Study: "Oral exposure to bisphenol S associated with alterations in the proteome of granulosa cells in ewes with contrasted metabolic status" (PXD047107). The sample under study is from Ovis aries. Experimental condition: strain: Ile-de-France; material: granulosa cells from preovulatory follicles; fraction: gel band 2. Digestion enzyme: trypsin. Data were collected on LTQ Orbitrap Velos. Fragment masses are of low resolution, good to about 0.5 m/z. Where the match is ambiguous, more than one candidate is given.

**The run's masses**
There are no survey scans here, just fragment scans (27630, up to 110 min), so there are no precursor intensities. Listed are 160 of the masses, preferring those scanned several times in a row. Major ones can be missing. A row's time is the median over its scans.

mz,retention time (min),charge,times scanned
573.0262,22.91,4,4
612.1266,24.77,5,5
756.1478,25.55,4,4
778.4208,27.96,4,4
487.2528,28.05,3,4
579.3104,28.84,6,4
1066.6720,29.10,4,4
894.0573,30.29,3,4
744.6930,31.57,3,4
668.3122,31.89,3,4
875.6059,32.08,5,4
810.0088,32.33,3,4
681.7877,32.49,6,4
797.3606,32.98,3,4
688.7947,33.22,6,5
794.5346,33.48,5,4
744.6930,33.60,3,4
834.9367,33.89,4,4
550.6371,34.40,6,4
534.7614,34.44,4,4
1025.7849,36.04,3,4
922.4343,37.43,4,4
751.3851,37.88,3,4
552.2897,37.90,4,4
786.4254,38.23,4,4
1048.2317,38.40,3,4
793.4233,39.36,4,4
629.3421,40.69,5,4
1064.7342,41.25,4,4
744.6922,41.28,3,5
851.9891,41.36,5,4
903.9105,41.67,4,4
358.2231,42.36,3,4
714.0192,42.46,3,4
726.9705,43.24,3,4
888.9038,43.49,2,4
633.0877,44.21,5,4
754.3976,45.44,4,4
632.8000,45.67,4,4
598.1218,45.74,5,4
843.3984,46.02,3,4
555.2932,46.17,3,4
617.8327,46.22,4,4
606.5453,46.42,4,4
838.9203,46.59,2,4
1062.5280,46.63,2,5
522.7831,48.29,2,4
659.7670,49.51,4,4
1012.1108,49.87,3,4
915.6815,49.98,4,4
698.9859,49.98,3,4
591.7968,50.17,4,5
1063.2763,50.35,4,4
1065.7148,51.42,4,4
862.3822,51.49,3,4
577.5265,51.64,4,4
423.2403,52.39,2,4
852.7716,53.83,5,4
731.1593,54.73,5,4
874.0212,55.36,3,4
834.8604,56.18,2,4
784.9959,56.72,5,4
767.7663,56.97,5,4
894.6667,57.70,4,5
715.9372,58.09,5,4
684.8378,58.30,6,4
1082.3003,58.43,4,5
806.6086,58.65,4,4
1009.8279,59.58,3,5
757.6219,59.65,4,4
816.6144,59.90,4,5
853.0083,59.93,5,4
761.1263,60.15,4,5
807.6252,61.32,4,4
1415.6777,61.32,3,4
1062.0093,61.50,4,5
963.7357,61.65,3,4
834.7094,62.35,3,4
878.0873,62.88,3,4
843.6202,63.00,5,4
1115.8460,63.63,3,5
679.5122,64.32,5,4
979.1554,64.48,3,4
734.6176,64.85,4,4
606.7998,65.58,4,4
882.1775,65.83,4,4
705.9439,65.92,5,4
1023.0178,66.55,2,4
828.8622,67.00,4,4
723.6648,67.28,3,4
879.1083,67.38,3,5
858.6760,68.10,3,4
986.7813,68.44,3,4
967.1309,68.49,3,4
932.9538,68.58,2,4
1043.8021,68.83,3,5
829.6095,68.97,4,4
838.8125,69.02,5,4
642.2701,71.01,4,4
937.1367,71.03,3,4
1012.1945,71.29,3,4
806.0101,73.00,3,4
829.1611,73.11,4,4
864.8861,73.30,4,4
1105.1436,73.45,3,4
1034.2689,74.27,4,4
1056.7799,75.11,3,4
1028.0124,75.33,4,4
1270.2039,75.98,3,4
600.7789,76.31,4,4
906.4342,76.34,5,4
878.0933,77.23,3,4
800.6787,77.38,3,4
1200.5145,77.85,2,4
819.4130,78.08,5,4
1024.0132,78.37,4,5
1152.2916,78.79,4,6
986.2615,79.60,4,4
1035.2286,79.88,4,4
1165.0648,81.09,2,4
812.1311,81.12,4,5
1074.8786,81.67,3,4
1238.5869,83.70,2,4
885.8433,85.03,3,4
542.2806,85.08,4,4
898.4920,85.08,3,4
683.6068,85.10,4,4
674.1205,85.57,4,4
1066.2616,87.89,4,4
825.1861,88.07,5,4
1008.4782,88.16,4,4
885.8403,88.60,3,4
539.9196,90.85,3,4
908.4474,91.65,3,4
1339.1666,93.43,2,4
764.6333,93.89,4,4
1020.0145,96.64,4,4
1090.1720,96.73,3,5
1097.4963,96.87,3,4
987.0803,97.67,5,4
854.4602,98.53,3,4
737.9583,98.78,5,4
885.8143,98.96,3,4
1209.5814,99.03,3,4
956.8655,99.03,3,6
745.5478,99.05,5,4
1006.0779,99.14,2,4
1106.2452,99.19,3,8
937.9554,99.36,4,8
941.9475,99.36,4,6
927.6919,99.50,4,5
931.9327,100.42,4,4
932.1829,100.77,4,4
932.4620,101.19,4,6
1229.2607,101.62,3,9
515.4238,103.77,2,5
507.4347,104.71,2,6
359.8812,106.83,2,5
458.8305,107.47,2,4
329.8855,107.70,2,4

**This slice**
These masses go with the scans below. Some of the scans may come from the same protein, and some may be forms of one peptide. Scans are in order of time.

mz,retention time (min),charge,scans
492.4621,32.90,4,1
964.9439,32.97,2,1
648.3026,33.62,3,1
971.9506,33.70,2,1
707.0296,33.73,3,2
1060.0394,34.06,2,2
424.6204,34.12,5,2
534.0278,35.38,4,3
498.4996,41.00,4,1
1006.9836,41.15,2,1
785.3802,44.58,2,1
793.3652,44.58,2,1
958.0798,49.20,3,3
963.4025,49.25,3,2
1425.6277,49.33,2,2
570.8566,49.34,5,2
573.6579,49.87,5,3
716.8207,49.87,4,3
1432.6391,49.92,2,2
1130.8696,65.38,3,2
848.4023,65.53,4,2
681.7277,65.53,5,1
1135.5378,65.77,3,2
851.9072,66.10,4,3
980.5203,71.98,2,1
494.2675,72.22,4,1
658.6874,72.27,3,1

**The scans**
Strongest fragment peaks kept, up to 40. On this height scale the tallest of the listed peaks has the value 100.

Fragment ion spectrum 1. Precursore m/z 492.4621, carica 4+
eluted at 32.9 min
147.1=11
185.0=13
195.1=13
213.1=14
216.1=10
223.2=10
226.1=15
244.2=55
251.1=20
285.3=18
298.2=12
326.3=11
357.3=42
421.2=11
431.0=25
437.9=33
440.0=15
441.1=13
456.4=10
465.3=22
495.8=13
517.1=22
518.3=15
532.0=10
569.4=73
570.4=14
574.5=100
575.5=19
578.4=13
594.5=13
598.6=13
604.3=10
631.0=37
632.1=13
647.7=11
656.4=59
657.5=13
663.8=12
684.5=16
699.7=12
Peaks accounted for: 147.1: y1 +K, 244.2: y2 +P, 357.3: y3 +L, 569.4: y5 +PD, 285.3: y5++, 437.9: b10+++, 216.1: a2, 226.1: b2-H2O or y2-H2O, 656.4: y6 or b10++, 570.4: y5 M+1
Shortlist:
1. NEC(+57.02)FLNHKDDSPDLPK with a calcium ion in place of two protons (+37.947 Da); the site is not settled: 40%

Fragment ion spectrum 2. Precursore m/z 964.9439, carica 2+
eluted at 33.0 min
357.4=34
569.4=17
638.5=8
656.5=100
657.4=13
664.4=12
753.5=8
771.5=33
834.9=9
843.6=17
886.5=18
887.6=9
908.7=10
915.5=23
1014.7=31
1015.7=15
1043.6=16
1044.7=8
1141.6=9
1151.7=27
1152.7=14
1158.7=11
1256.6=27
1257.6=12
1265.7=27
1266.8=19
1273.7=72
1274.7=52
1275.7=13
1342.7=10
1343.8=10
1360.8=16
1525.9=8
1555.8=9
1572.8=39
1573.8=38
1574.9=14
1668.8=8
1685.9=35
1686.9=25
Peaks accounted for: 357.4: y3 +LPK, 569.4: y5 +PD, 656.5: y6 +S, 771.5: y7 +D, 886.5: y8 +D, 1014.7: y9 +K, 1151.7: y10 +H, 1265.7: y11 +N, 1525.9: y13 +FL, 1685.9: y14 +C(+57.02), 664.4: b5, 915.5: b7 +NH, 1043.6: b8 +K, 1158.7: b9 +D, 1273.7: b10 +D, 1572.8: b13 +SPD, 638.5: y6-H2O, 753.5: y7-H2O, 1141.6: b9-NH3, 1256.6: b10-NH3, 1342.7: b11-H2O, 1555.8: b13-NH3, 1668.8: b14-NH3, 843.6: y14++ or b14++, 1360.8: b11 or y12-H2O, 657.4: y6 M+1, 887.6: y8 M+1, 1015.7: y9 M+1, 1044.7: b8 M+1, 1152.7: y10 M+1, 1257.6: b10-NH3 M+1, 1266.8: y11 M+1, 1274.7: b10 M+1, 1343.8: b11-H2O M+1, 1573.8: b13 M+1, 1686.9: y14 M+1
Shortlist:
1. NEC(+57.02)FLNHKDDSPDLPK: 99%

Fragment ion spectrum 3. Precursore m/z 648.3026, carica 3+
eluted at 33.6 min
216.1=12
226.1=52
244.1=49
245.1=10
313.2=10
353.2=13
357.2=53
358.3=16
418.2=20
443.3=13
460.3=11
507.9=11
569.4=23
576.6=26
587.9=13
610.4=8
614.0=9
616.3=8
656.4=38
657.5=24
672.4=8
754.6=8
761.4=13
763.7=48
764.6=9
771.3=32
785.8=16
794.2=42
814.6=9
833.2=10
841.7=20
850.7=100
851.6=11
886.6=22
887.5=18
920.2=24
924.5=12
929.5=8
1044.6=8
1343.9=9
Compared with scan 2, this peptide measures about 14.01 Da heavier. Recurring here: scan 2's y3, y5, y6, y7 and y8. Shifted by that mass: that scan's b7 to 929.5.
Peaks accounted for: 357.2: y3 +LPK, 569.4: y5 +PD, 656.4: y6 +S, 771.3: y7 +D, 886.6: y8 +D, 507.9: y9++ +K, 576.6: y10++ +H, 460.3: y12+++ +LN, 763.7: y13++ +F, 610.4: y15+++ +EC(+71.04), 418.2: b3 +NEC(+71.04), 929.5: b7, 353.2: b8+++ +K, 794.2: b13++, 216.1: a2, 226.1: b2-H2O or y2-H2O, 244.1: y2 or b2, 850.7: y14++ or b14++, 358.3: y3 M+1
Shortlist:
1. NEC(+71.04)FLNHKDDSPDLPK: 70%

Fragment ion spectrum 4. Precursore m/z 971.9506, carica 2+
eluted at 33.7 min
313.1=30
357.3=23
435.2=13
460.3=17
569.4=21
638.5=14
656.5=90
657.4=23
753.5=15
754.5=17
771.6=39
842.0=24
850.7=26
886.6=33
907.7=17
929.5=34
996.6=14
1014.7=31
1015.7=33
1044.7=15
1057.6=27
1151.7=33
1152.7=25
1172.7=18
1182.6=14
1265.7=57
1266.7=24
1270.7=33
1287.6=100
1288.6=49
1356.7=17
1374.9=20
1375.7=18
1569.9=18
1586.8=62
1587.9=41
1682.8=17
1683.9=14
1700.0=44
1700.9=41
Against scan 2, the neutral mass is about 14.01 Da heavier. Shared peaks include scan 2's y3, y5, y6, y7, y8, y9, y10 and y11. Shifted by that mass: scan 2's b7 to 929.5, b8 to 1057.6, b9 to 1172.7, b10 to 1287.6, b13 to 1586.8.
Peaks accounted for: 357.3: y3 +LPK, 569.4: y5 +PD, 656.5: y6 +S, 771.6: y7 +D, 886.6: y8 +D, 1014.7: y9 +K, 1151.7: y10 +H, 1265.7: y11 +N, 1700.0: y14 +C(+71.04)FL, 929.5: b7, 1057.6: b8 +K, 1172.7: b9 +D, 1287.6: b10 +D, 1374.9: b11 +S, 1586.8: b13 +PD, 638.5: y6-H2O, 753.5: y7-H2O, 996.6: y9-H2O, 1270.7: b10-NH3, 1356.7: b11-H2O, 1569.9: b13-NH3, 1682.8: b14-NH3, 754.5: y7-NH3 or y13-H2O++, 850.7: y14++ or b14++, 657.4: y6 M+1, 1152.7: y10 M+1, 1266.7: y11 M+1, 1288.6: b10 M+1, 1375.7: b11 M+1, 1587.9: b13 M+1, 1683.9: b14-NH3 M+1, 1700.9: y14 M+1
Shortlist:
1. NEC(+71.04)FLNHKDDSPDLPK: 70%

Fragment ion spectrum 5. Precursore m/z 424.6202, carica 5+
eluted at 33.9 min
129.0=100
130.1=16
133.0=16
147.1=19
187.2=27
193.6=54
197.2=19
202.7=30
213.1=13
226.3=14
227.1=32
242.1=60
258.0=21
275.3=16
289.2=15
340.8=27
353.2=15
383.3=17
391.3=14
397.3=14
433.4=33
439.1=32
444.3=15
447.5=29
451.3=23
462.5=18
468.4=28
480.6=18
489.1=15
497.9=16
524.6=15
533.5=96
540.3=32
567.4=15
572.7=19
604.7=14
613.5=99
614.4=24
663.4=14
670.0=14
Peaks accounted for: 147.1: y1 +K, 275.3: y2 +K, 202.7: y3++ +E, 433.4: y7++, 497.9: y8++ +E, 533.5: y9++ +A, 613.5: y10++ +C(+57.02), 670.0: y11++ +L, 242.1: b2 +LK, 468.4: b4 +PE, 340.8: b6++ +PD, 391.3: b7++ +T, 129.0: y1-H2O, 451.3: b4-NH3
Shortlist:
1. LKPEPDTLC(+57.02)AEFKADEKK: 99%

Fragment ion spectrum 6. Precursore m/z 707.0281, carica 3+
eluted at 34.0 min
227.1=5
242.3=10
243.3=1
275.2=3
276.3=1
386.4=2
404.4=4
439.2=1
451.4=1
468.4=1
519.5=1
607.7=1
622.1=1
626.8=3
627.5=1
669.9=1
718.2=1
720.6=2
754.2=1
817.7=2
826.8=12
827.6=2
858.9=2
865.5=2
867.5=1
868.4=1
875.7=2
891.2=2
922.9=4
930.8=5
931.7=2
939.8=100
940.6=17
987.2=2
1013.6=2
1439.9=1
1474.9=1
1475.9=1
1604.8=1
Peaks accounted for: 275.2: y2 +KK, 404.4: y3 +E, 865.5: y7, 826.8: y14++, 939.8: y16++ +PE, 626.8: y16+++, 242.3: b2 +LK, 858.9: b15++, 922.9: b16++ +E
Shortlist:
1. LKPEPDTLC(+57.02)AEFKADEKK: 99%

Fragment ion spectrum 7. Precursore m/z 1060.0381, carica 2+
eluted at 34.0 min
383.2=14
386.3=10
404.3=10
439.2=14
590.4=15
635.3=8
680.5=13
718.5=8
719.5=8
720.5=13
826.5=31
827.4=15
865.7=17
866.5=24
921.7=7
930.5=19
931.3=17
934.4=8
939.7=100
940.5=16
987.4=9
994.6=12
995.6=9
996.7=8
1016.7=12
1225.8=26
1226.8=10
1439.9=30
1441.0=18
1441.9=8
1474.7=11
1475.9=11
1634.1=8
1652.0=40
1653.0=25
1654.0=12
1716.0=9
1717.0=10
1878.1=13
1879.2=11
The same neutral mass as scan 6, in a different charge state and at about the same time. Shared peaks include scan 6's y3, y7, y14++ and y16++.
Peaks accounted for: 404.3: y3 +EKK, 590.4: y5 +AD, 718.5: y6 +K, 865.7: y7 +F, 994.6: y8 +E, 1225.8: y10 +C(+57.02)A, 1439.9: y12 +TL, 720.5: y12++, 1652.0: y14 +PD, 826.5: y14++, 1878.1: y16 +PE, 939.7: y16++, 680.5: b6, 1716.0: b15, 987.4: b17++ +EK, 386.3: y3-H2O, 1634.1: y14-H2O, 866.5: a8, 995.6: y8 M+1, 1226.8: y10 M+1, 1441.0: y12 M+1, 1653.0: y14 M+1, 1717.0: b15 M+1, 1879.2: y16 M+1
Shortlist:
1. LKPEPDTLC(+57.02)AEFKADEKK: 99%

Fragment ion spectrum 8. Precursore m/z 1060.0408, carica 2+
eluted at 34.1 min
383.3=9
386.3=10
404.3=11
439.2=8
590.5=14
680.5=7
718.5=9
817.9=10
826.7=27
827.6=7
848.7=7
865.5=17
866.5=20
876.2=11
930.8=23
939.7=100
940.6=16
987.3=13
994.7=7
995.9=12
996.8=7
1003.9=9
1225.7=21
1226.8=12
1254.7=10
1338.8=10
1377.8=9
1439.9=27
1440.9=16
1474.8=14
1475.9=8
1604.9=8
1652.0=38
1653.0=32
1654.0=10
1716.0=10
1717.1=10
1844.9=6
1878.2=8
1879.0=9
Same neutral mass as scan 6, at another charge and at about the same time. Shared peaks include scan 6's y3, y7, y14++ and y16++.
Peaks accounted for: 404.3: y3 +EKK, 590.5: y5 +AD, 718.5: y6 +K, 865.5: y7 +F, 994.7: y8 +E, 1225.7: y10 +C(+57.02)A, 1338.8: y11 +L, 1439.9: y12 +T, 1652.0: y14 +PD, 826.7: y14++, 1878.2: y16 +PE, 939.7: y16++, 1003.9: y17++ +K, 680.5: b6, 1254.7: b11, 1716.0: b15, 1844.9: b16 +E, 987.3: b17++ +K, 386.3: y3-H2O, 848.7: y7-NH3, 930.8: y16-H2O++, 866.5: a8, 1226.8: y10 M+1, 1440.9: y12 M+1, 1653.0: y14 M+1, 1717.1: b15 M+1, 1879.0: y16 M+1
Shortlist:
1. LKPEPDTLC(+57.02)AEFKADEKK: 99%

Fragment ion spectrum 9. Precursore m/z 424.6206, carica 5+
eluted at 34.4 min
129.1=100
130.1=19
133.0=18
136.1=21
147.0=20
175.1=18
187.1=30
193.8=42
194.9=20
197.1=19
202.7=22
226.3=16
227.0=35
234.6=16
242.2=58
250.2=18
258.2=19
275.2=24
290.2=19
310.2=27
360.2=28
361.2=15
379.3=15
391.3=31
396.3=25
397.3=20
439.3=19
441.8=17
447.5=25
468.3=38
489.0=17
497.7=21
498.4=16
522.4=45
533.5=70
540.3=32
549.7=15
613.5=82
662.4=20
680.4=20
Same precursor as scan 5. The peaks in common include scan 5's b2, b4, b7++, y1, y2, y3++, y9++ and y10++.
Peaks accounted for: 147.0: y1 +K, 275.2: y2 +K, 202.7: y3++ +E, 533.5: y9++, 613.5: y10++ +C(+57.02), 242.2: b2 +LK, 468.3: b4 +PE, 680.4: b6 +PD, 391.3: b7++ +T, 129.1: y1-H2O, 662.4: b6-H2O
Shortlist:
1. LKPEPDTLC(+57.02)AEFKADEKK: 99%

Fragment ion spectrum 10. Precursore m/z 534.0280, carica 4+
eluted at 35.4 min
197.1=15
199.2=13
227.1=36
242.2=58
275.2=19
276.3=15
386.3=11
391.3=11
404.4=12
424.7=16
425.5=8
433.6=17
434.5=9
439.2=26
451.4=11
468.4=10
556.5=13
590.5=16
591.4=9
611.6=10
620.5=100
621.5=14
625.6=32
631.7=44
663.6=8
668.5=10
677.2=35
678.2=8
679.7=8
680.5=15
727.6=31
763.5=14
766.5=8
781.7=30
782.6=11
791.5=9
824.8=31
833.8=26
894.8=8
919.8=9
Compared with scan 8, the neutral mass is about 14.02 Da heavier. The peaks in common include scan 8's b6, y3 and y5. Moved by the same mass, divided by the ion's charge: scan 8's y14++ to 833.8.
Peaks accounted for: 275.2: y2 +KK, 404.4: y3 +E, 590.5: y5 +AD, 433.6: y7++ +FK, 620.5: y10++ +C(+57.02)AE(+14.02), 677.2: y11++ +L, 727.6: y12++ +T, 833.8: y14++ +PD, 631.7: y16+++ +PE, 242.2: b2 +LK, 468.4: b4 +PE, 680.5: b6 +PD, 781.7: b7 +T, 391.3: b7++, 894.8: b8 +L, 386.3: y3-H2O, 611.6: y10-H2O++, 451.4: b4-NH3, 763.5: b7-H2O or b13-H2O++, 782.6: b7 M+1
Shortlist:
1. LKPEPDTLC(+57.02)AE(+14.02)FKADEKK: 55%
2. LKPEPDTLC(+57.02)AEFK(+14.02)ADEKK: 20%
3. LKPEPDTLC(+57.02)AEFKAD(+14.02)EKK: 5%
Same sequence; the site is what is uncertain.

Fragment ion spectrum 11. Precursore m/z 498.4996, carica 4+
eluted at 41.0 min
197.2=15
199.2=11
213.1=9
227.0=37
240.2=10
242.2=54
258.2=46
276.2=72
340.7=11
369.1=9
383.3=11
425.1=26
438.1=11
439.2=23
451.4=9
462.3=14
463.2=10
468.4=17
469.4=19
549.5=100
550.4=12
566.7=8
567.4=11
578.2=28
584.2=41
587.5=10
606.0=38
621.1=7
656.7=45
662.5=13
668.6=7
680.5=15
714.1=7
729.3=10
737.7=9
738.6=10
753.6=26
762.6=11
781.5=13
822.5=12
Compared with scan 7, this peptide measures about 128.09 Da lighter. The peaks in common include scan 7's b6. Shifted by that mass, divided by the ion's charge: scan 7's y3 to 276.2 (y2 here), y5 to 462.3 (y4 here), y12++ to 656.7 (y11++ here), y14++ to 762.6 (y13++ here).
Peaks accounted for: 276.2: y2 +EK, 462.3: y4 +AD, 469.4: y8++, 549.5: y9++ +C(+57.02), 606.0: y10++ +L, 656.7: y11++ +T, 714.1: y12++ +D, 762.6: y13++ +P, 584.2: y15+++ +PE, 242.2: b2 +LK, 468.4: b4 +PE, 680.5: b6 +PD, 340.7: b6++, 781.5: b7 +T, 258.2: y2-H2O, 662.5: b6-H2O
Shortlist:
1. LKPEPDTLC(+57.02)AEFKADEK: 99%

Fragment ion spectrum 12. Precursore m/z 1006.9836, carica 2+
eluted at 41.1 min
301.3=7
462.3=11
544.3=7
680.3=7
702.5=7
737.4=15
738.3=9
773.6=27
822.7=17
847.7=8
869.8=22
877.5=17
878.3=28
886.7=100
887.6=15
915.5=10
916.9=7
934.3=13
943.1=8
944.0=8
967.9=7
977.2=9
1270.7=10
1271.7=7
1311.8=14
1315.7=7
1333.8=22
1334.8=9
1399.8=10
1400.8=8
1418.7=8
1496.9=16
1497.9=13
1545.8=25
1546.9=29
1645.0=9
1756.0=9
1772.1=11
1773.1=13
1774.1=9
Relative to scan 11, this peptide measures about 21.98 Da heavier. The peaks in common include scan 11's y4. Moved by the same mass, divided by the ion's charge: scan 11's b6 to 702.5, y13++ to 773.6.
Peaks accounted for: 462.3: y4, 737.4: y6 +FK, 1311.8: y11, 1545.8: y13 +PD(+21.98), 773.6: y13++, 1772.1: y15 +PE, 886.7: y15++, 702.5: b6, 869.8: b15++, 934.3: b16++ +E, 877.5: y15-H2O++, 738.3: y6 M+1, 1546.9: y13 M+1, 1773.1: y15 M+1
Shortlist:
1. LKPEPDTLC(+57.02)AEFKADEK with a sodium ion in place of a proton (+21.982 Da); the site is not settled: 90%

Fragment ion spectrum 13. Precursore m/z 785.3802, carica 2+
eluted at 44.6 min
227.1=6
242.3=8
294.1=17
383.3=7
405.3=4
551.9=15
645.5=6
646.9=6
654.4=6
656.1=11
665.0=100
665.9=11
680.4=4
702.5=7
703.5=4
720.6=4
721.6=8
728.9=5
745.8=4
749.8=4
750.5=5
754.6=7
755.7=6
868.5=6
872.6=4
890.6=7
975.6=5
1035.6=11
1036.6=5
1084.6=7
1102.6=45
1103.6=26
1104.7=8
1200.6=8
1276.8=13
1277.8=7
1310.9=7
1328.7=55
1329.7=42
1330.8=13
Compared with scan 12, the neutral mass is about 443.21 Da lighter. Shared peaks include scan 12's b6. Shifted by that mass, divided by the ion's charge: scan 12's y6 to 294.1 (y2 here), y11 to 868.5 (y7 here), y13 to 1102.6 (y9 here), y13++ to 551.9 (y9++ here), y15 to 1328.7 (y11 here).
Peaks accounted for: 294.1: y2 +FK, 654.4: y5 +C(+57.02)AE, 868.5: y7 +TL, 1102.6: y9 +PD(+21.98), 551.9: y9++, 1328.7: y11 +PE, 665.0: y11++, 728.9: y12++ +K, 242.3: b2 +LK, 702.5: b6, 1276.8: b11, 405.3: y3-H2O, 750.5: y6-NH3, 1084.6: y9-H2O, 1310.9: y11-H2O, 656.1: y11-H2O++, 703.5: b6 M+1, 1103.6: y9 M+1, 1277.8: b11 M+1, 1329.7: y11 M+1
Shortlist:
1. LKPEPDTLC(+57.02)AEFK plus a sodium ion in place of a proton (+21.982 Da), site not determined: 90%

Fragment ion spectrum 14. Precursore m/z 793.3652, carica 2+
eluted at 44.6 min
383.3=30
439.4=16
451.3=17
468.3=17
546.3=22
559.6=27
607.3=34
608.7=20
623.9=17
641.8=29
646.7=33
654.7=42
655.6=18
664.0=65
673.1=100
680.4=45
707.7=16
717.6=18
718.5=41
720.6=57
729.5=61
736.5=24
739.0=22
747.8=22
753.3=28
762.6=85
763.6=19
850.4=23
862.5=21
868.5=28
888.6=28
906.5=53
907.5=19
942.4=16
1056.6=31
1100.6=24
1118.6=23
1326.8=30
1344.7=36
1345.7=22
Relative to scan 13, this peptide measures about 15.97 Da heavier. Recurring here: scan 13's y7. Shifted by that mass, divided by the ion's charge: scan 13's b6 to 718.5, y9 to 1118.6, y11 to 1344.7, y11++ to 673.1.
Peaks accounted for: 868.5: y7, 1118.6: y9 +PD(+37.95), 1344.7: y11 +PE, 673.1: y11++, 468.3: b4, 718.5: b6 +PD(+37.95), 720.6: b12++, 1100.6: y9-H2O, 451.3: b4-NH3, 1345.7: y11 M+1
Shortlist:
1. LKPEPDTLC(+57.02)AEFK + a calcium ion in place of two protons (+37.947 Da) (site open): 90%

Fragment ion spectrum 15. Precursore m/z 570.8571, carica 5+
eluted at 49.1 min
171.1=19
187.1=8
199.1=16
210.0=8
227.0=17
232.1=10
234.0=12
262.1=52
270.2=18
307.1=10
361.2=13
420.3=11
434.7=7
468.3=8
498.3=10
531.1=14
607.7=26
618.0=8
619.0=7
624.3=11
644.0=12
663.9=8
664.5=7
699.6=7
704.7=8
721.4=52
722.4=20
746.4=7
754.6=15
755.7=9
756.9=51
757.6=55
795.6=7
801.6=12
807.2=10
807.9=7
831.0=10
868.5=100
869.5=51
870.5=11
Peaks accounted for: 307.1: y2 +C(+57.02)K, 420.3: y3 +L, 664.5: y5 +DE, 721.4: y6 +G, 868.5: y7 +F, 434.7: y7++, 831.0: y22+++, 262.1: b2 +TC(+57.02), 361.2: b3 +V, 624.3: b17+++, 722.4: y6 M+1, 869.5: y7 M+1
Shortlist:
1. TC(+57.02)VADESHAGC(+57.02)DKSLHTLFGDELC(+57.02)K: 90%

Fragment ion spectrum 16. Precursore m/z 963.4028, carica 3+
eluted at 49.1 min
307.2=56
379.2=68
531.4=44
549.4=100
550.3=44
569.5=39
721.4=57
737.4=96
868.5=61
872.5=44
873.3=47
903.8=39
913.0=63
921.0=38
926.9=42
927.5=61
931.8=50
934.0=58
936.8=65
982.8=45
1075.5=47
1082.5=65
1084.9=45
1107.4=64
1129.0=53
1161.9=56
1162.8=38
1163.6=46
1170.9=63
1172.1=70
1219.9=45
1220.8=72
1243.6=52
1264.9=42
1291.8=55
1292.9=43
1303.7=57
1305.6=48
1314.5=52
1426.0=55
Peaks accounted for: 307.2: y2 +C(+57.02)K, 549.4: y4 +EL, 721.4: y6 +GD, 868.5: y7 +F, 1082.5: y9 +TL, 1219.9: y10 +H, 1107.4: y19++, 1264.9: y22++ +ADE, 1314.5: y23++ +V, 903.8: b16++, 1084.9: b19++ +TLF, 1170.9: b21++ +GD, 1291.8: b23++ +EL, 550.3: y4 M+1
Shortlist:
1. TC(+57.02)VADESHAGC(+57.02)DKSLHTLFGDELC(+57.02)K, carrying a calcium ion in place of two protons (+37.947 Da) at an undetermined site: 40%

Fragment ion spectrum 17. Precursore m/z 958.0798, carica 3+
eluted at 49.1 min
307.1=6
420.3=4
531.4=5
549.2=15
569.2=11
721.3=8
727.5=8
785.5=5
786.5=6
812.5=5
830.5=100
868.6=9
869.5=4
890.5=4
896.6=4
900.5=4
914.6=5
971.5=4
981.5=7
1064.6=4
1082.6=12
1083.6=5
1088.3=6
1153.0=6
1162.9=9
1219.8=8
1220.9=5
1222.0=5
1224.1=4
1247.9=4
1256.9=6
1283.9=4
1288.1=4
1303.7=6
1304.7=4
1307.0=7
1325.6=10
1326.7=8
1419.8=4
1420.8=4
Against scan 15, this peptide measures about 21.97 Da heavier. The peaks in common include scan 15's y2, y3, y6 and y7.
Peaks accounted for: 307.1: y2 +C(+57.02)K, 420.3: y3 +L, 549.2: y4 +E, 721.3: y6 +GD, 868.6: y7 +F, 981.5: y8 +L, 1082.6: y9 +T, 1219.8: y10 +H, 1419.8: y12 +SL, 1256.9: y22++, 900.5: b8, 971.5: b9 +A, 1325.6: b12 +GC(+57.02)D(+21.98), 727.5: b13++ +K, 1162.9: b21++, 1283.9: b23++ +EL, 531.4: y4-H2O, 1064.6: y9-H2O, 869.5: y7 M+1, 1083.6: y9 M+1, 1220.9: y10 M+1, 1326.7: b12 M+1, 1420.8: y12 M+1
Shortlist:
1. TC(+57.02)VADESHAGC(+57.02)DKSLHTLFGDELC(+57.02)K and a sodium ion in place of a proton (+21.982 Da), position not fixed by the fragments: 90%

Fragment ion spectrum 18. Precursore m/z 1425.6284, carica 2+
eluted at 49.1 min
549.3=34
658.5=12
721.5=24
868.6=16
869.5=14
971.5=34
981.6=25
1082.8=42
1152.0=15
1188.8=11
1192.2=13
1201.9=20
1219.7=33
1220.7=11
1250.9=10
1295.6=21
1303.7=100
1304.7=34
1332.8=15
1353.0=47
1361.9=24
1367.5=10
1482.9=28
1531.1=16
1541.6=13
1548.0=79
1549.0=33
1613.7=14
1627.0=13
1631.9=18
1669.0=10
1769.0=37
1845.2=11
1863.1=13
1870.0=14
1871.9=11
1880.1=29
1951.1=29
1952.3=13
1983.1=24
Compared with scan 17, the neutral mass is about 21.98 Da lighter. Shared peaks include that scan's b9, y4, y6, y7, y8, y9 and y10. Shifted by that mass: that scan's b12 to 1303.7.
Peaks accounted for: 549.3: y4, 721.5: y6 +GD, 868.6: y7 +F, 981.6: y8 +L, 1082.8: y9 +T, 1219.7: y10 +H, 1332.8: y11 +L, 1548.0: y13 +KS, 1880.1: y16 +GC(+57.02)D, 1951.1: y17 +A, 1295.6: y23++, 971.5: b9, 1188.8: b11 +GC(+57.02), 1303.7: b12 +D, 1631.9: b15 +KSL, 1769.0: b16 +H, 1870.0: b17 +T, 1983.1: b18 +L, 1353.0: b24++, 1863.1: y16-NH3, 658.5: b6-H2O, 1613.7: b15-H2O, 1220.7: y10 M+1, 1304.7: b12 M+1, 1549.0: y13 M+1, 1952.3: y17 M+1
Shortlist:
1. TC(+57.02)VADESHAGC(+57.02)DKSLHTLFGDELC(+57.02)K: 99%

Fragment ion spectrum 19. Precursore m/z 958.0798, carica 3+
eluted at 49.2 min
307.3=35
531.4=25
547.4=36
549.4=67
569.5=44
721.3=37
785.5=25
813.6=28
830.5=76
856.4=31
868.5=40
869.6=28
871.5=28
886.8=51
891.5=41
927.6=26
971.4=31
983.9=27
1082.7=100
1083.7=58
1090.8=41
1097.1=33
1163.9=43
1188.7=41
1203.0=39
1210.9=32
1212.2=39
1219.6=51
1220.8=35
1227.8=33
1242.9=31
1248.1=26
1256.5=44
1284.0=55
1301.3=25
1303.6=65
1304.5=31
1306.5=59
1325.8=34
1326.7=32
The same precursor as scan 17 and at about the same time. Shared peaks include that scan's b23++, y2, y4, y6, y7, y9, y10 and y22++.
Peaks accounted for: 307.3: y2 +C(+57.02)K, 549.4: y4 +EL, 721.3: y6 +GD, 868.5: y7 +F, 1082.7: y9 +TL, 1219.6: y10 +H, 1163.9: y20++, 1256.5: y22++ +AD, 1306.5: y23++ +V, 871.5: y23+++, 547.4: b5, 971.4: b9, 1188.7: b11 +GC(+57.02), 1284.0: b23++, 856.4: b23+++, 531.4: y4-H2O, 869.6: y7 M+1, 1083.7: y9 M+1, 1220.8: y10 M+1
Shortlist:
1. TC(+57.02)VADESHAGC(+57.02)DKSLHTLFGDELC(+57.02)K with a sodium ion in place of a proton (+21.982 Da); the site is not settled: 90%

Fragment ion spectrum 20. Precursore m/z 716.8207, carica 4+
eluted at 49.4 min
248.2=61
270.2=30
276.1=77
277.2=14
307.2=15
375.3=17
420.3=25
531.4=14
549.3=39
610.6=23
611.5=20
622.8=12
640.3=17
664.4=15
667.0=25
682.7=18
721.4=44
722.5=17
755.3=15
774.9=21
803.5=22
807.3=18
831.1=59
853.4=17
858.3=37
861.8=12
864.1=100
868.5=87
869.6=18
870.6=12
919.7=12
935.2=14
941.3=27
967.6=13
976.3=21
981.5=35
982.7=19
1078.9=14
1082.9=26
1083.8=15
Peaks accounted for: 307.2: y2 +C(+57.02)K, 420.3: y3 +L, 549.3: y4 +E, 664.4: y5 +D, 721.4: y6 +G, 868.5: y7 +F, 981.5: y8 +L, 610.6: y10++ +HT, 774.9: y13++ +KSL, 531.4: y4-H2O, 722.5: y6 M+1, 869.6: y7 M+1, 982.7: y8 M+1
Shortlist:
1. TC(+57.02)VADESHAGC(+57.02)EKSLHTLFGDELC(+57.02)K: 45%
2. TC(+71.04)VADESHAGC(+57.02)DKSLHTLFGDELC(+57.02)K: 45%
More than one sequence is compatible with the scan.

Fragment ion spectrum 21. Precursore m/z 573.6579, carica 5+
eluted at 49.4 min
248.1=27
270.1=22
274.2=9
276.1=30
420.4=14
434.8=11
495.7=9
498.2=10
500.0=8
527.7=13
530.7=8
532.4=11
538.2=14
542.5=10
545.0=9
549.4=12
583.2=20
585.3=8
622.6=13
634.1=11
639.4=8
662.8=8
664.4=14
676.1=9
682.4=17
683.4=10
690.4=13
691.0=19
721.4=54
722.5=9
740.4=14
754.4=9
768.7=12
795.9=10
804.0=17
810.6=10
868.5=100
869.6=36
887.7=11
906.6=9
Peaks accounted for: 420.4: y3 +LC(+57.02)K, 549.4: y4 +E, 664.4: y5 +D, 721.4: y6 +G, 868.5: y7 +F, 434.8: y7++, 722.5: y6 M+1, 869.6: y7 M+1
Shortlist:
1. TC(+57.02)VADESHAGC(+57.02)EKSLHTLFGDELC(+57.02)K: 70%
2. TC(+71.04)VADESHAGC(+57.02)DKSLHTLFGDELC(+57.02)K: 15%
More than one sequence is compatible with the scan.

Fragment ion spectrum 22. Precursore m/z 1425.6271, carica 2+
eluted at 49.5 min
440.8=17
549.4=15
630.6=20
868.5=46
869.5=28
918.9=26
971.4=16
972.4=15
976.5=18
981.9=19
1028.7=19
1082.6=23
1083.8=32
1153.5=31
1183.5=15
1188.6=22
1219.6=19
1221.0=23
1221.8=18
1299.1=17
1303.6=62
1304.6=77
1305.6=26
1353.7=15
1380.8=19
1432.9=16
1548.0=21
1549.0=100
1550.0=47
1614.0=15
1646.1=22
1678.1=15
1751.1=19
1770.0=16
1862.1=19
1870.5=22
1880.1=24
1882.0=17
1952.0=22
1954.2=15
Same precursor as scan 18 and at about the same time. Shared peaks include that scan's b11, b12, y4, y7, y9, y10, y13 and y16.
Peaks accounted for: 549.4: y4, 868.5: y7 +FGD, 1082.6: y9 +TL, 1219.6: y10 +H, 1548.0: y13 +KSL, 1880.1: y16 +GC(+57.02)D, 971.4: b9, 1028.7: b10 +G, 1188.6: b11 +C(+57.02), 1303.6: b12 +D, 1614.0: b15-H2O, 869.5: y7 M+1
Shortlist:
1. TC(+57.02)VADESHAGC(+57.02)DKSLHTLFGDELC(+57.02)K: 90%

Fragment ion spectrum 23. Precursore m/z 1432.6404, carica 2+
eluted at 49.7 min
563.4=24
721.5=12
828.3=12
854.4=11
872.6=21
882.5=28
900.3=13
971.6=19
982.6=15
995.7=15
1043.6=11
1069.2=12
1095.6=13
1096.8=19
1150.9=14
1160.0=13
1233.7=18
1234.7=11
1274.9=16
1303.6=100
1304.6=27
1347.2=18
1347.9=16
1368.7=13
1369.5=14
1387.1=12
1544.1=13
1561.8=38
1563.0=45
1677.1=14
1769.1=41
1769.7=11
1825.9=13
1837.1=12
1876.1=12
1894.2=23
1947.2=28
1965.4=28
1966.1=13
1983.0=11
Compared with scan 18, the neutral mass is about 14.02 Da heavier. Shared peaks include scan 18's b9, b12, b16 and b18. Moved by the same mass: that scan's y4 to 563.4, y8 to 995.7, y9 to 1096.8, y10 to 1233.7, y13 to 1561.8.
Peaks accounted for: 563.4: y4, 995.7: y8, 1096.8: y9 +T, 1233.7: y10 +H, 1561.8: y13 +KSL, 1677.1: y14 +D, 1837.1: y15 +C(+57.02), 1894.2: y16 +G, 1160.0: y20++, 900.3: b8, 971.6: b9 +A, 1303.6: b12 +GC(+57.02)D, 1769.1: b16, 1983.0: b18 +TL, 1544.1: y13-H2O, 1876.1: y16-H2O, 1150.9: y20-H2O++, 1966.1: b18-NH3, 872.6: a8, 882.5: y7 or b8-H2O, 1234.7: y10 M+1, 1304.6: b12 M+1, 1563.0: y13 M+1
Shortlist:
1. TC(+57.02)VADESHAGC(+57.02)DKSLHTLFGDE(+14.02)LC(+57.02)K: 60%
2. TC(+57.02)VADESHAGC(+57.02)DKSLHTLFGD(+14.02)ELC(+57.02)K: 25%
Same sequence; the site is what is uncertain.

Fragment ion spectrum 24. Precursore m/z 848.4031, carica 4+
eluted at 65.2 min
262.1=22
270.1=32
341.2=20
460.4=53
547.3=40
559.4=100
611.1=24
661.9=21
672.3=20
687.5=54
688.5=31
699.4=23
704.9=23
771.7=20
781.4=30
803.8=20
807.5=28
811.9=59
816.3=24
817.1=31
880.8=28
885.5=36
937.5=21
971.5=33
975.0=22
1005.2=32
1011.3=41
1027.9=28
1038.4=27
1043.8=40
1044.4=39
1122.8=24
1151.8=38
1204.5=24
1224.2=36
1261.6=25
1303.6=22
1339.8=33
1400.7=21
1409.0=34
Relative to scan 18, the neutral mass is about 540.34 Da heavier. Shared peaks include scan 18's b9 and b12. Shifted by that mass: that scan's y6 to 1261.6 (y11 here).
Peaks accounted for: 460.4: y4, 559.4: y5 +V, 687.5: y6 +K, 1261.6: y11, 811.9: y14++ +TLF, 880.8: y15++ +H, 937.5: y16++ +L, 262.1: b2 +TC(+57.02), 547.3: b5 +VAD, 971.5: b9, 1303.6: b12 +GC(+57.02)D, 816.3: b15++ +KSL, 661.9: b18+++ +HTL, 1151.8: b21++ +FGD, 807.5: b15-H2O++ or y21+++, 688.5: y6 M+1
Shortlist:
1. TC(+57.02)VADESHAGC(+57.02)DKSLHTLFGDELC(+57.02)KVATLR: 90%

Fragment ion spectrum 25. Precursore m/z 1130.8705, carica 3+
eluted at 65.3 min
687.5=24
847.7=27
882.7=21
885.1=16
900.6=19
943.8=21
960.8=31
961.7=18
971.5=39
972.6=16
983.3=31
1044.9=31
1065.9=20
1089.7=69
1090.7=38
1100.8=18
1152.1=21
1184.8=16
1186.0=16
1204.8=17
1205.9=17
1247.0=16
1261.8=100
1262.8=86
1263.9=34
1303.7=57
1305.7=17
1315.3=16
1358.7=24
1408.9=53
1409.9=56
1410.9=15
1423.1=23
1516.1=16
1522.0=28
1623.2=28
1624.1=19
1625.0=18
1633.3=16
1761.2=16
Same neutral mass as scan 24, in a different charge state and at about the same time. The peaks in common include scan 24's b9, b12, y6 and y11.
Peaks accounted for: 687.5: y6, 847.7: y7 +C(+57.02), 960.8: y8 +L, 1089.7: y9 +E, 1204.8: y10 +D, 1261.8: y11 +G, 1408.9: y12 +F, 1522.0: y13 +L, 1623.2: y14 +T, 1044.9: y18++, 1423.1: y25++, 1516.1: y27++ +AD, 900.6: b8, 971.5: b9 +A, 1303.7: b12 +GC(+57.02)D, 885.1: b16++, 1065.9: b19++ +TLF, 943.8: y8-NH3, 983.3: b18-H2O++, 961.7: y8 M+1, 972.6: b9 M+1, 1090.7: y9 M+1, 1262.8: y11 M+1, 1409.9: y12 M+1, 1624.1: y14 M+1
Shortlist:
1. TC(+57.02)VADESHAGC(+57.02)DKSLHTLFGDELC(+57.02)KVATLR: 90%

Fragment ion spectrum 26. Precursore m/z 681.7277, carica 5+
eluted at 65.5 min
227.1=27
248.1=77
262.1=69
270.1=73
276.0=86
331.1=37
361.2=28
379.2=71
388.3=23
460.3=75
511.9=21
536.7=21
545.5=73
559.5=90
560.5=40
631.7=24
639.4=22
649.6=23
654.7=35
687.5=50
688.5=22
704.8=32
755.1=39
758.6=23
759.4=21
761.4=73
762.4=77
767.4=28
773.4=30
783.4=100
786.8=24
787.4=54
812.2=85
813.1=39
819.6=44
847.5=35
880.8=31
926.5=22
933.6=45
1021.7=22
Peaks accounted for: 460.3: y4, 559.5: y5 +V, 687.5: y6 +K, 847.5: y7 +C(+57.02), 545.5: y9++ +EL, 631.7: y11++ +GD, 812.2: y14++ +TLF, 880.8: y15++ +H, 933.6: b17-H2O++, 248.1: a2, 560.5: y5 M+1, 688.5: y6 M+1
Shortlist:
1. TC(+71.04)VADESHAGC(+57.02)DKSLHTLFGDELC(+57.02)KVATLR: 35%

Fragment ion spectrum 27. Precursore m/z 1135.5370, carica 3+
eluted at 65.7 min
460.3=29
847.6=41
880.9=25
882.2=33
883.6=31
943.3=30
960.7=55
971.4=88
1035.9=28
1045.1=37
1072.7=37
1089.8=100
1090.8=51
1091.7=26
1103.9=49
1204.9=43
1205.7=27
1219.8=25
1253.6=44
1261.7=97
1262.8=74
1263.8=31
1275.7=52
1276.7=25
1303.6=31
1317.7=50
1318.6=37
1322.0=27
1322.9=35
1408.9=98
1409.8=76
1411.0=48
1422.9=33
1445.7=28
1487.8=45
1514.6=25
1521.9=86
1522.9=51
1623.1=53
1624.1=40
Relative to scan 25, the neutral mass is about 14.00 Da heavier. The peaks in common include that scan's y7, y8, y9, y10, y11, y12, y13 and y14. Moved by the same mass, divided by the ion's charge: scan 25's b12 to 1317.7, b19++ to 1072.7.
Peaks accounted for: 460.3: y4, 847.6: y7 +C(+57.02)KV, 960.7: y8 +L, 1089.8: y9 +E, 1204.9: y10 +D, 1261.7: y11 +G, 1408.9: y12 +F, 1521.9: y13 +L, 1623.1: y14 +T, 880.9: y15++ +H, 1253.6: y22++, 1322.0: y23++ +H, 971.4: b9, 1317.7: b12 +GC(+71.04)D, 1445.7: b13 +K, 1072.7: b19++, 1035.9: y18-H2O++, 1090.8: y9 M+1, 1205.7: y10 M+1, 1262.8: y11 M+1, 1318.6: b12 M+1, 1409.8: y12 M+1, 1624.1: y14 M+1
Shortlist:
1. TC(+57.02)VADESHAGC(+71.04)DKSLHTLFGDELC(+57.02)KVATLR: 70%

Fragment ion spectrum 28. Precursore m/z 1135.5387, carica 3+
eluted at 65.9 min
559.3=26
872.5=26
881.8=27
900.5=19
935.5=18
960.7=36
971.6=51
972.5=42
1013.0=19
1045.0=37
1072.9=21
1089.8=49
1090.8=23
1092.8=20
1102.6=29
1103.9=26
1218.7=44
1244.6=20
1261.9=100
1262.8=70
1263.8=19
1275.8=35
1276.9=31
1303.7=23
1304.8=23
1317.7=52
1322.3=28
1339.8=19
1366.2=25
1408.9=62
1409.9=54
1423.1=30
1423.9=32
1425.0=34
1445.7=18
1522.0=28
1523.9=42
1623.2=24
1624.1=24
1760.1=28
Peaks accounted for: 960.7: y8, 1089.8: y9 +E, 1261.9: y11 +GD, 1408.9: y12 +F, 1522.0: y13 +L, 1623.2: y14 +T, 1760.1: y15 +H, 1045.0: y18++ +KSL, 881.8: y23+++, 900.5: b8, 971.6: b9 +A, 1317.7: b12 +GC(+71.04)D, 1445.7: b13 +K, 1072.9: b19++, 1423.9: b25++, 872.5: a8, 1090.8: y9 M+1, 1262.8: y11 M+1, 1409.9: y12 M+1, 1624.1: y14 M+1
Shortlist:
1. TC(+57.02)VADESHAGC(+71.04)DKSLHTLFGDELC(+57.02)KVATLR: 35%

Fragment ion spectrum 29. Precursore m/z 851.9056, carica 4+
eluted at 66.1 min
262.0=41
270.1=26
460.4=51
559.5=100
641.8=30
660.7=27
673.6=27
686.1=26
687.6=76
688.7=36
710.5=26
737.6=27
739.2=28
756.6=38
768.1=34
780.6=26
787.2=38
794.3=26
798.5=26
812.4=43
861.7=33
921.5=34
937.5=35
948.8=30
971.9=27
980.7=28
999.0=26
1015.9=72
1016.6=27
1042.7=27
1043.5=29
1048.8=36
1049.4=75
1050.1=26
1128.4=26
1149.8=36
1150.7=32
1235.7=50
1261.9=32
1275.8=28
Peaks accounted for: 460.4: y4, 559.5: y5 +V, 687.6: y6 +K, 1261.9: y11, 937.5: y16++, 980.7: y17++ +S, 1015.9: y27+++, 1048.8: y28+++ +V, 999.0: b18++, 1149.8: b21-H2O++, 688.7: y6 M+1
Shortlist:
1. TC(+57.02)VADESHAGC(+71.04)DKSLHTLFGDELC(+57.02)KVATLR: 25%

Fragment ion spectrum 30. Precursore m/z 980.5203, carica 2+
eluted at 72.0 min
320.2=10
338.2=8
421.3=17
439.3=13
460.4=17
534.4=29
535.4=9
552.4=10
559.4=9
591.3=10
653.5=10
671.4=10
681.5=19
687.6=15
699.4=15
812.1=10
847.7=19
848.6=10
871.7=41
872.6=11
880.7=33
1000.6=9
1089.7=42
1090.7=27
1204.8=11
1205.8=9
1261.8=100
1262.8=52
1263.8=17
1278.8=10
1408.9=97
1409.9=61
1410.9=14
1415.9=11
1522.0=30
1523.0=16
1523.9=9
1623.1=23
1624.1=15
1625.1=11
Compared with scan 24, this peptide measures about 1430.56 Da lighter. The peaks in common include that scan's y4, y5, y6, y11, y14++ and y15++.
Peaks accounted for: 460.4: y4, 559.4: y5 +V, 687.6: y6 +K, 847.7: y7 +C(+57.02), 1089.7: y9 +EL, 1204.8: y10 +D, 1261.8: y11 +G, 1408.9: y12 +F, 1522.0: y13 +L, 1623.1: y14 +T, 812.1: y14++, 880.7: y15++ +H, 338.2: b3 +SLH, 439.3: b4 +T, 552.4: b5 +L, 699.4: b6 +F, 1000.6: b9 +GDE, 320.2: b3-H2O, 421.3: b4-H2O, 534.4: b5-H2O, 681.5: b6-H2O, 671.4: a6, 871.7: b8 or y15-H2O++, 535.4: b5-H2O M+1, 848.6: y7 M+1, 1090.7: y9 M+1, 1205.8: y10 M+1, 1262.8: y11 M+1, 1409.9: y12 M+1, 1523.0: y13 M+1, 1624.1: y14 M+1
Shortlist:
1. SLHTLFGDELC(+57.02)KVATLR: 99%

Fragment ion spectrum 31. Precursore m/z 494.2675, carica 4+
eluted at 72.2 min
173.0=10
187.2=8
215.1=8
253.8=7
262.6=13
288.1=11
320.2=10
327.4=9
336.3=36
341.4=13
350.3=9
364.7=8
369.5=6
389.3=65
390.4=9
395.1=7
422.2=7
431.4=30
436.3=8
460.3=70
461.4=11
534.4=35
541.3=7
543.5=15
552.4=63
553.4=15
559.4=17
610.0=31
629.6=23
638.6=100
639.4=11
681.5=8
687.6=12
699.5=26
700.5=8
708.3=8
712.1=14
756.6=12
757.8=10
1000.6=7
Relative to scan 30, this peptide measures about 14.01 Da heavier. The peaks in common include that scan's b6, b9, y4, y5 and y6.
Peaks accounted for: 288.1: y2 +LR, 389.3: y3 +T, 460.3: y4 +A, 559.4: y5 +V, 687.6: y6 +K, 431.4: y7++ +C(+71.04), 610.0: y10++ +DEL, 638.6: y11++ +G, 712.1: y12++ +F, 699.5: b6, 350.3: b6++, 756.6: b7 +G, 436.3: b8++ +D, 1000.6: b9 +E, 708.3: b12++ +LC(+71.04)K, 543.5: y9-H2O++, 629.6: y11-H2O++, 320.2: b3-H2O, 534.4: b5-H2O, 681.5: b6-H2O, 552.4: y9++ or b5, 390.4: y3 M+1, 461.4: y4 M+1, 700.5: b6 M+1
Shortlist:
1. SLHTLFGDELC(+71.04)KVATLR: 75%

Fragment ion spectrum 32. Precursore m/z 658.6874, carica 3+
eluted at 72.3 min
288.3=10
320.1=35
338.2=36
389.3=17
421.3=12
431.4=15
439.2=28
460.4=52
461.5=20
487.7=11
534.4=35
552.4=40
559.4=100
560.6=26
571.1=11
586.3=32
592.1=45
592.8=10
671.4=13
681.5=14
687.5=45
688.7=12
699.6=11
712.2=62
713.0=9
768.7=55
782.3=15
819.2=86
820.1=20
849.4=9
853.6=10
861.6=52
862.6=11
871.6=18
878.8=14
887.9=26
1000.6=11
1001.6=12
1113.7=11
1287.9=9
Relative to scan 30, this peptide measures about 14.01 Da heavier. Shared peaks include scan 30's b3, b4, b9, y4, y5 and y6. Shifted by that mass, divided by the ion's charge: that scan's y7 to 861.6, y14++ to 819.2, y15++ to 887.9.
Peaks accounted for: 288.3: y2 +LR, 389.3: y3 +T, 460.4: y4 +A, 559.4: y5 +V, 687.5: y6 +K, 861.6: y7 +C(+71.04), 431.4: y7++, 487.7: y8++ +L, 712.2: y12++, 768.7: y13++ +L, 819.2: y14++ +T, 887.9: y15++ +H, 592.1: y15+++, 338.2: b3 +SLH, 439.2: b4 +T, 871.6: b8, 1000.6: b9 +E, 1113.7: b10 +L, 421.3: b4-H2O, 534.4: b5-H2O, 681.5: b6-H2O, 671.4: a6, 552.4: y9++ or b5, 699.6: b12-H2O++ or b6, 461.5: y4 M+1, 688.7: y6 M+1, 862.6: y7 M+1
Shortlist:
1. SLHTLFGDELC(+71.04)KVATLR: 90%

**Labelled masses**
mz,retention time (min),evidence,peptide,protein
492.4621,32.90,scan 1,"NEC(+57.02)FLNHKDDSPDLPK plus a calcium ion in place of two protons (+37.947 Da), site not determined (only a guess)","ALB, if the peptide is right"
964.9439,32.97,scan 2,NEC(+57.02)FLNHKDDSPDLPK,ALB
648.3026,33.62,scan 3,NEC(+71.04)FLNHKDDSPDLPK (uncertain),"ALB, if the peptide is right"
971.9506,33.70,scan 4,NEC(+71.04)FLNHKDDSPDLPK (uncertain),"ALB, if the peptide is right"
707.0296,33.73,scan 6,LKPEPDTLC(+57.02)AEFKADEKK,ALB
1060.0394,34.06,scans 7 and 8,LKPEPDTLC(+57.02)AEFKADEKK,ALB
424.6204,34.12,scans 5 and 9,LKPEPDTLC(+57.02)AEFKADEKK,ALB
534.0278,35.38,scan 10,LKPEPDTLC(+57.02)AE(+14.02)FKADEKK (site uncertain),ALB
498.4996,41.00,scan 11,LKPEPDTLC(+57.02)AEFKADEK,ALB
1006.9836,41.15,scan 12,LKPEPDTLC(+57.02)AEFKADEK with a sodium ion in place of a proton (+21.982 Da) (unlocalised),ALB
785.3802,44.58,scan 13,LKPEPDTLC(+57.02)AEFK with a sodium ion in place of a proton (+21.982 Da); the site is not settled,ALB
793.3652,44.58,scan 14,"LKPEPDTLC(+57.02)AEFK and a calcium ion in place of two protons (+37.947 Da), position not fixed by the fragments",ALB
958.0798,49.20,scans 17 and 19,"TC(+57.02)VADESHAGC(+57.02)DKSLHTLFGDELC(+57.02)K plus a sodium ion in place of a proton (+21.982 Da), site not determined",ALB
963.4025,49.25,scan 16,TC(+57.02)VADESHAGC(+57.02)DKSLHTLFGDELC(+57.02)K with a calcium ion in place of two protons (+37.947 Da) (unlocalised) (only a guess),"ALB, if the peptide is right"
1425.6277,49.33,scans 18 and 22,TC(+57.02)VADESHAGC(+57.02)DKSLHTLFGDELC(+57.02)K,ALB
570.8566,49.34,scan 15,TC(+57.02)VADESHAGC(+57.02)DKSLHTLFGDELC(+57.02)K,ALB
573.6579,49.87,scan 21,TC(+57.02)VADESHAGC(+57.02)EKSLHTLFGDELC(+57.02)K (uncertain),"ALB of Bos taurus, a contaminant, if the peptide is right"
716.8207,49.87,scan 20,TC(+57.02)VADESHAGC(+57.02)EKSLHTLFGDELC(+57.02)K (only a guess),"ALB of Bos taurus, a contaminant, if the peptide is right"
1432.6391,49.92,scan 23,TC(+57.02)VADESHAGC(+57.02)DKSLHTLFGDE(+14.02)LC(+57.02)K (uncertain),"ALB, if the peptide is right"
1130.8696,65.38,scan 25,TC(+57.02)VADESHAGC(+57.02)DKSLHTLFGDELC(+57.02)KVATLR,ALB
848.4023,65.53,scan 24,TC(+57.02)VADESHAGC(+57.02)DKSLHTLFGDELC(+57.02)KVATLR,ALB
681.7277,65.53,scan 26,TC(+71.04)VADESHAGC(+57.02)DKSLHTLFGDELC(+57.02)KVATLR (only a guess),"ALB, if the peptide is right"
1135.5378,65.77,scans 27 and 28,TC(+57.02)VADESHAGC(+71.04)DKSLHTLFGDELC(+57.02)KVATLR (uncertain),"ALB, if the peptide is right"
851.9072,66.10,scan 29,TC(+57.02)VADESHAGC(+71.04)DKSLHTLFGDELC(+57.02)KVATLR (only a guess),"ALB, if the peptide is right"
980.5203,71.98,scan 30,SLHTLFGDELC(+57.02)KVATLR,ALB
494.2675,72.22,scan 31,SLHTLFGDELC(+71.04)KVATLR (uncertain),"ALB, if the peptide is right"
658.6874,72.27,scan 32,SLHTLFGDELC(+71.04)KVATLR,ALB

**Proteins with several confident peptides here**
- Scans 2, 5, 6, 7, 8, 9, 10, 11, 12, 13, 14, 15, 17, 18, 19, 22, 24, 25, 30 and 32: 7 peptides of Albumin (ALB, P14639). These scans cover residues 76-105 and 123-156 of its 607 residues. Scans 1, 3, 4, 16, 23, 26, 27, 28, 29 and 31 may belong here too.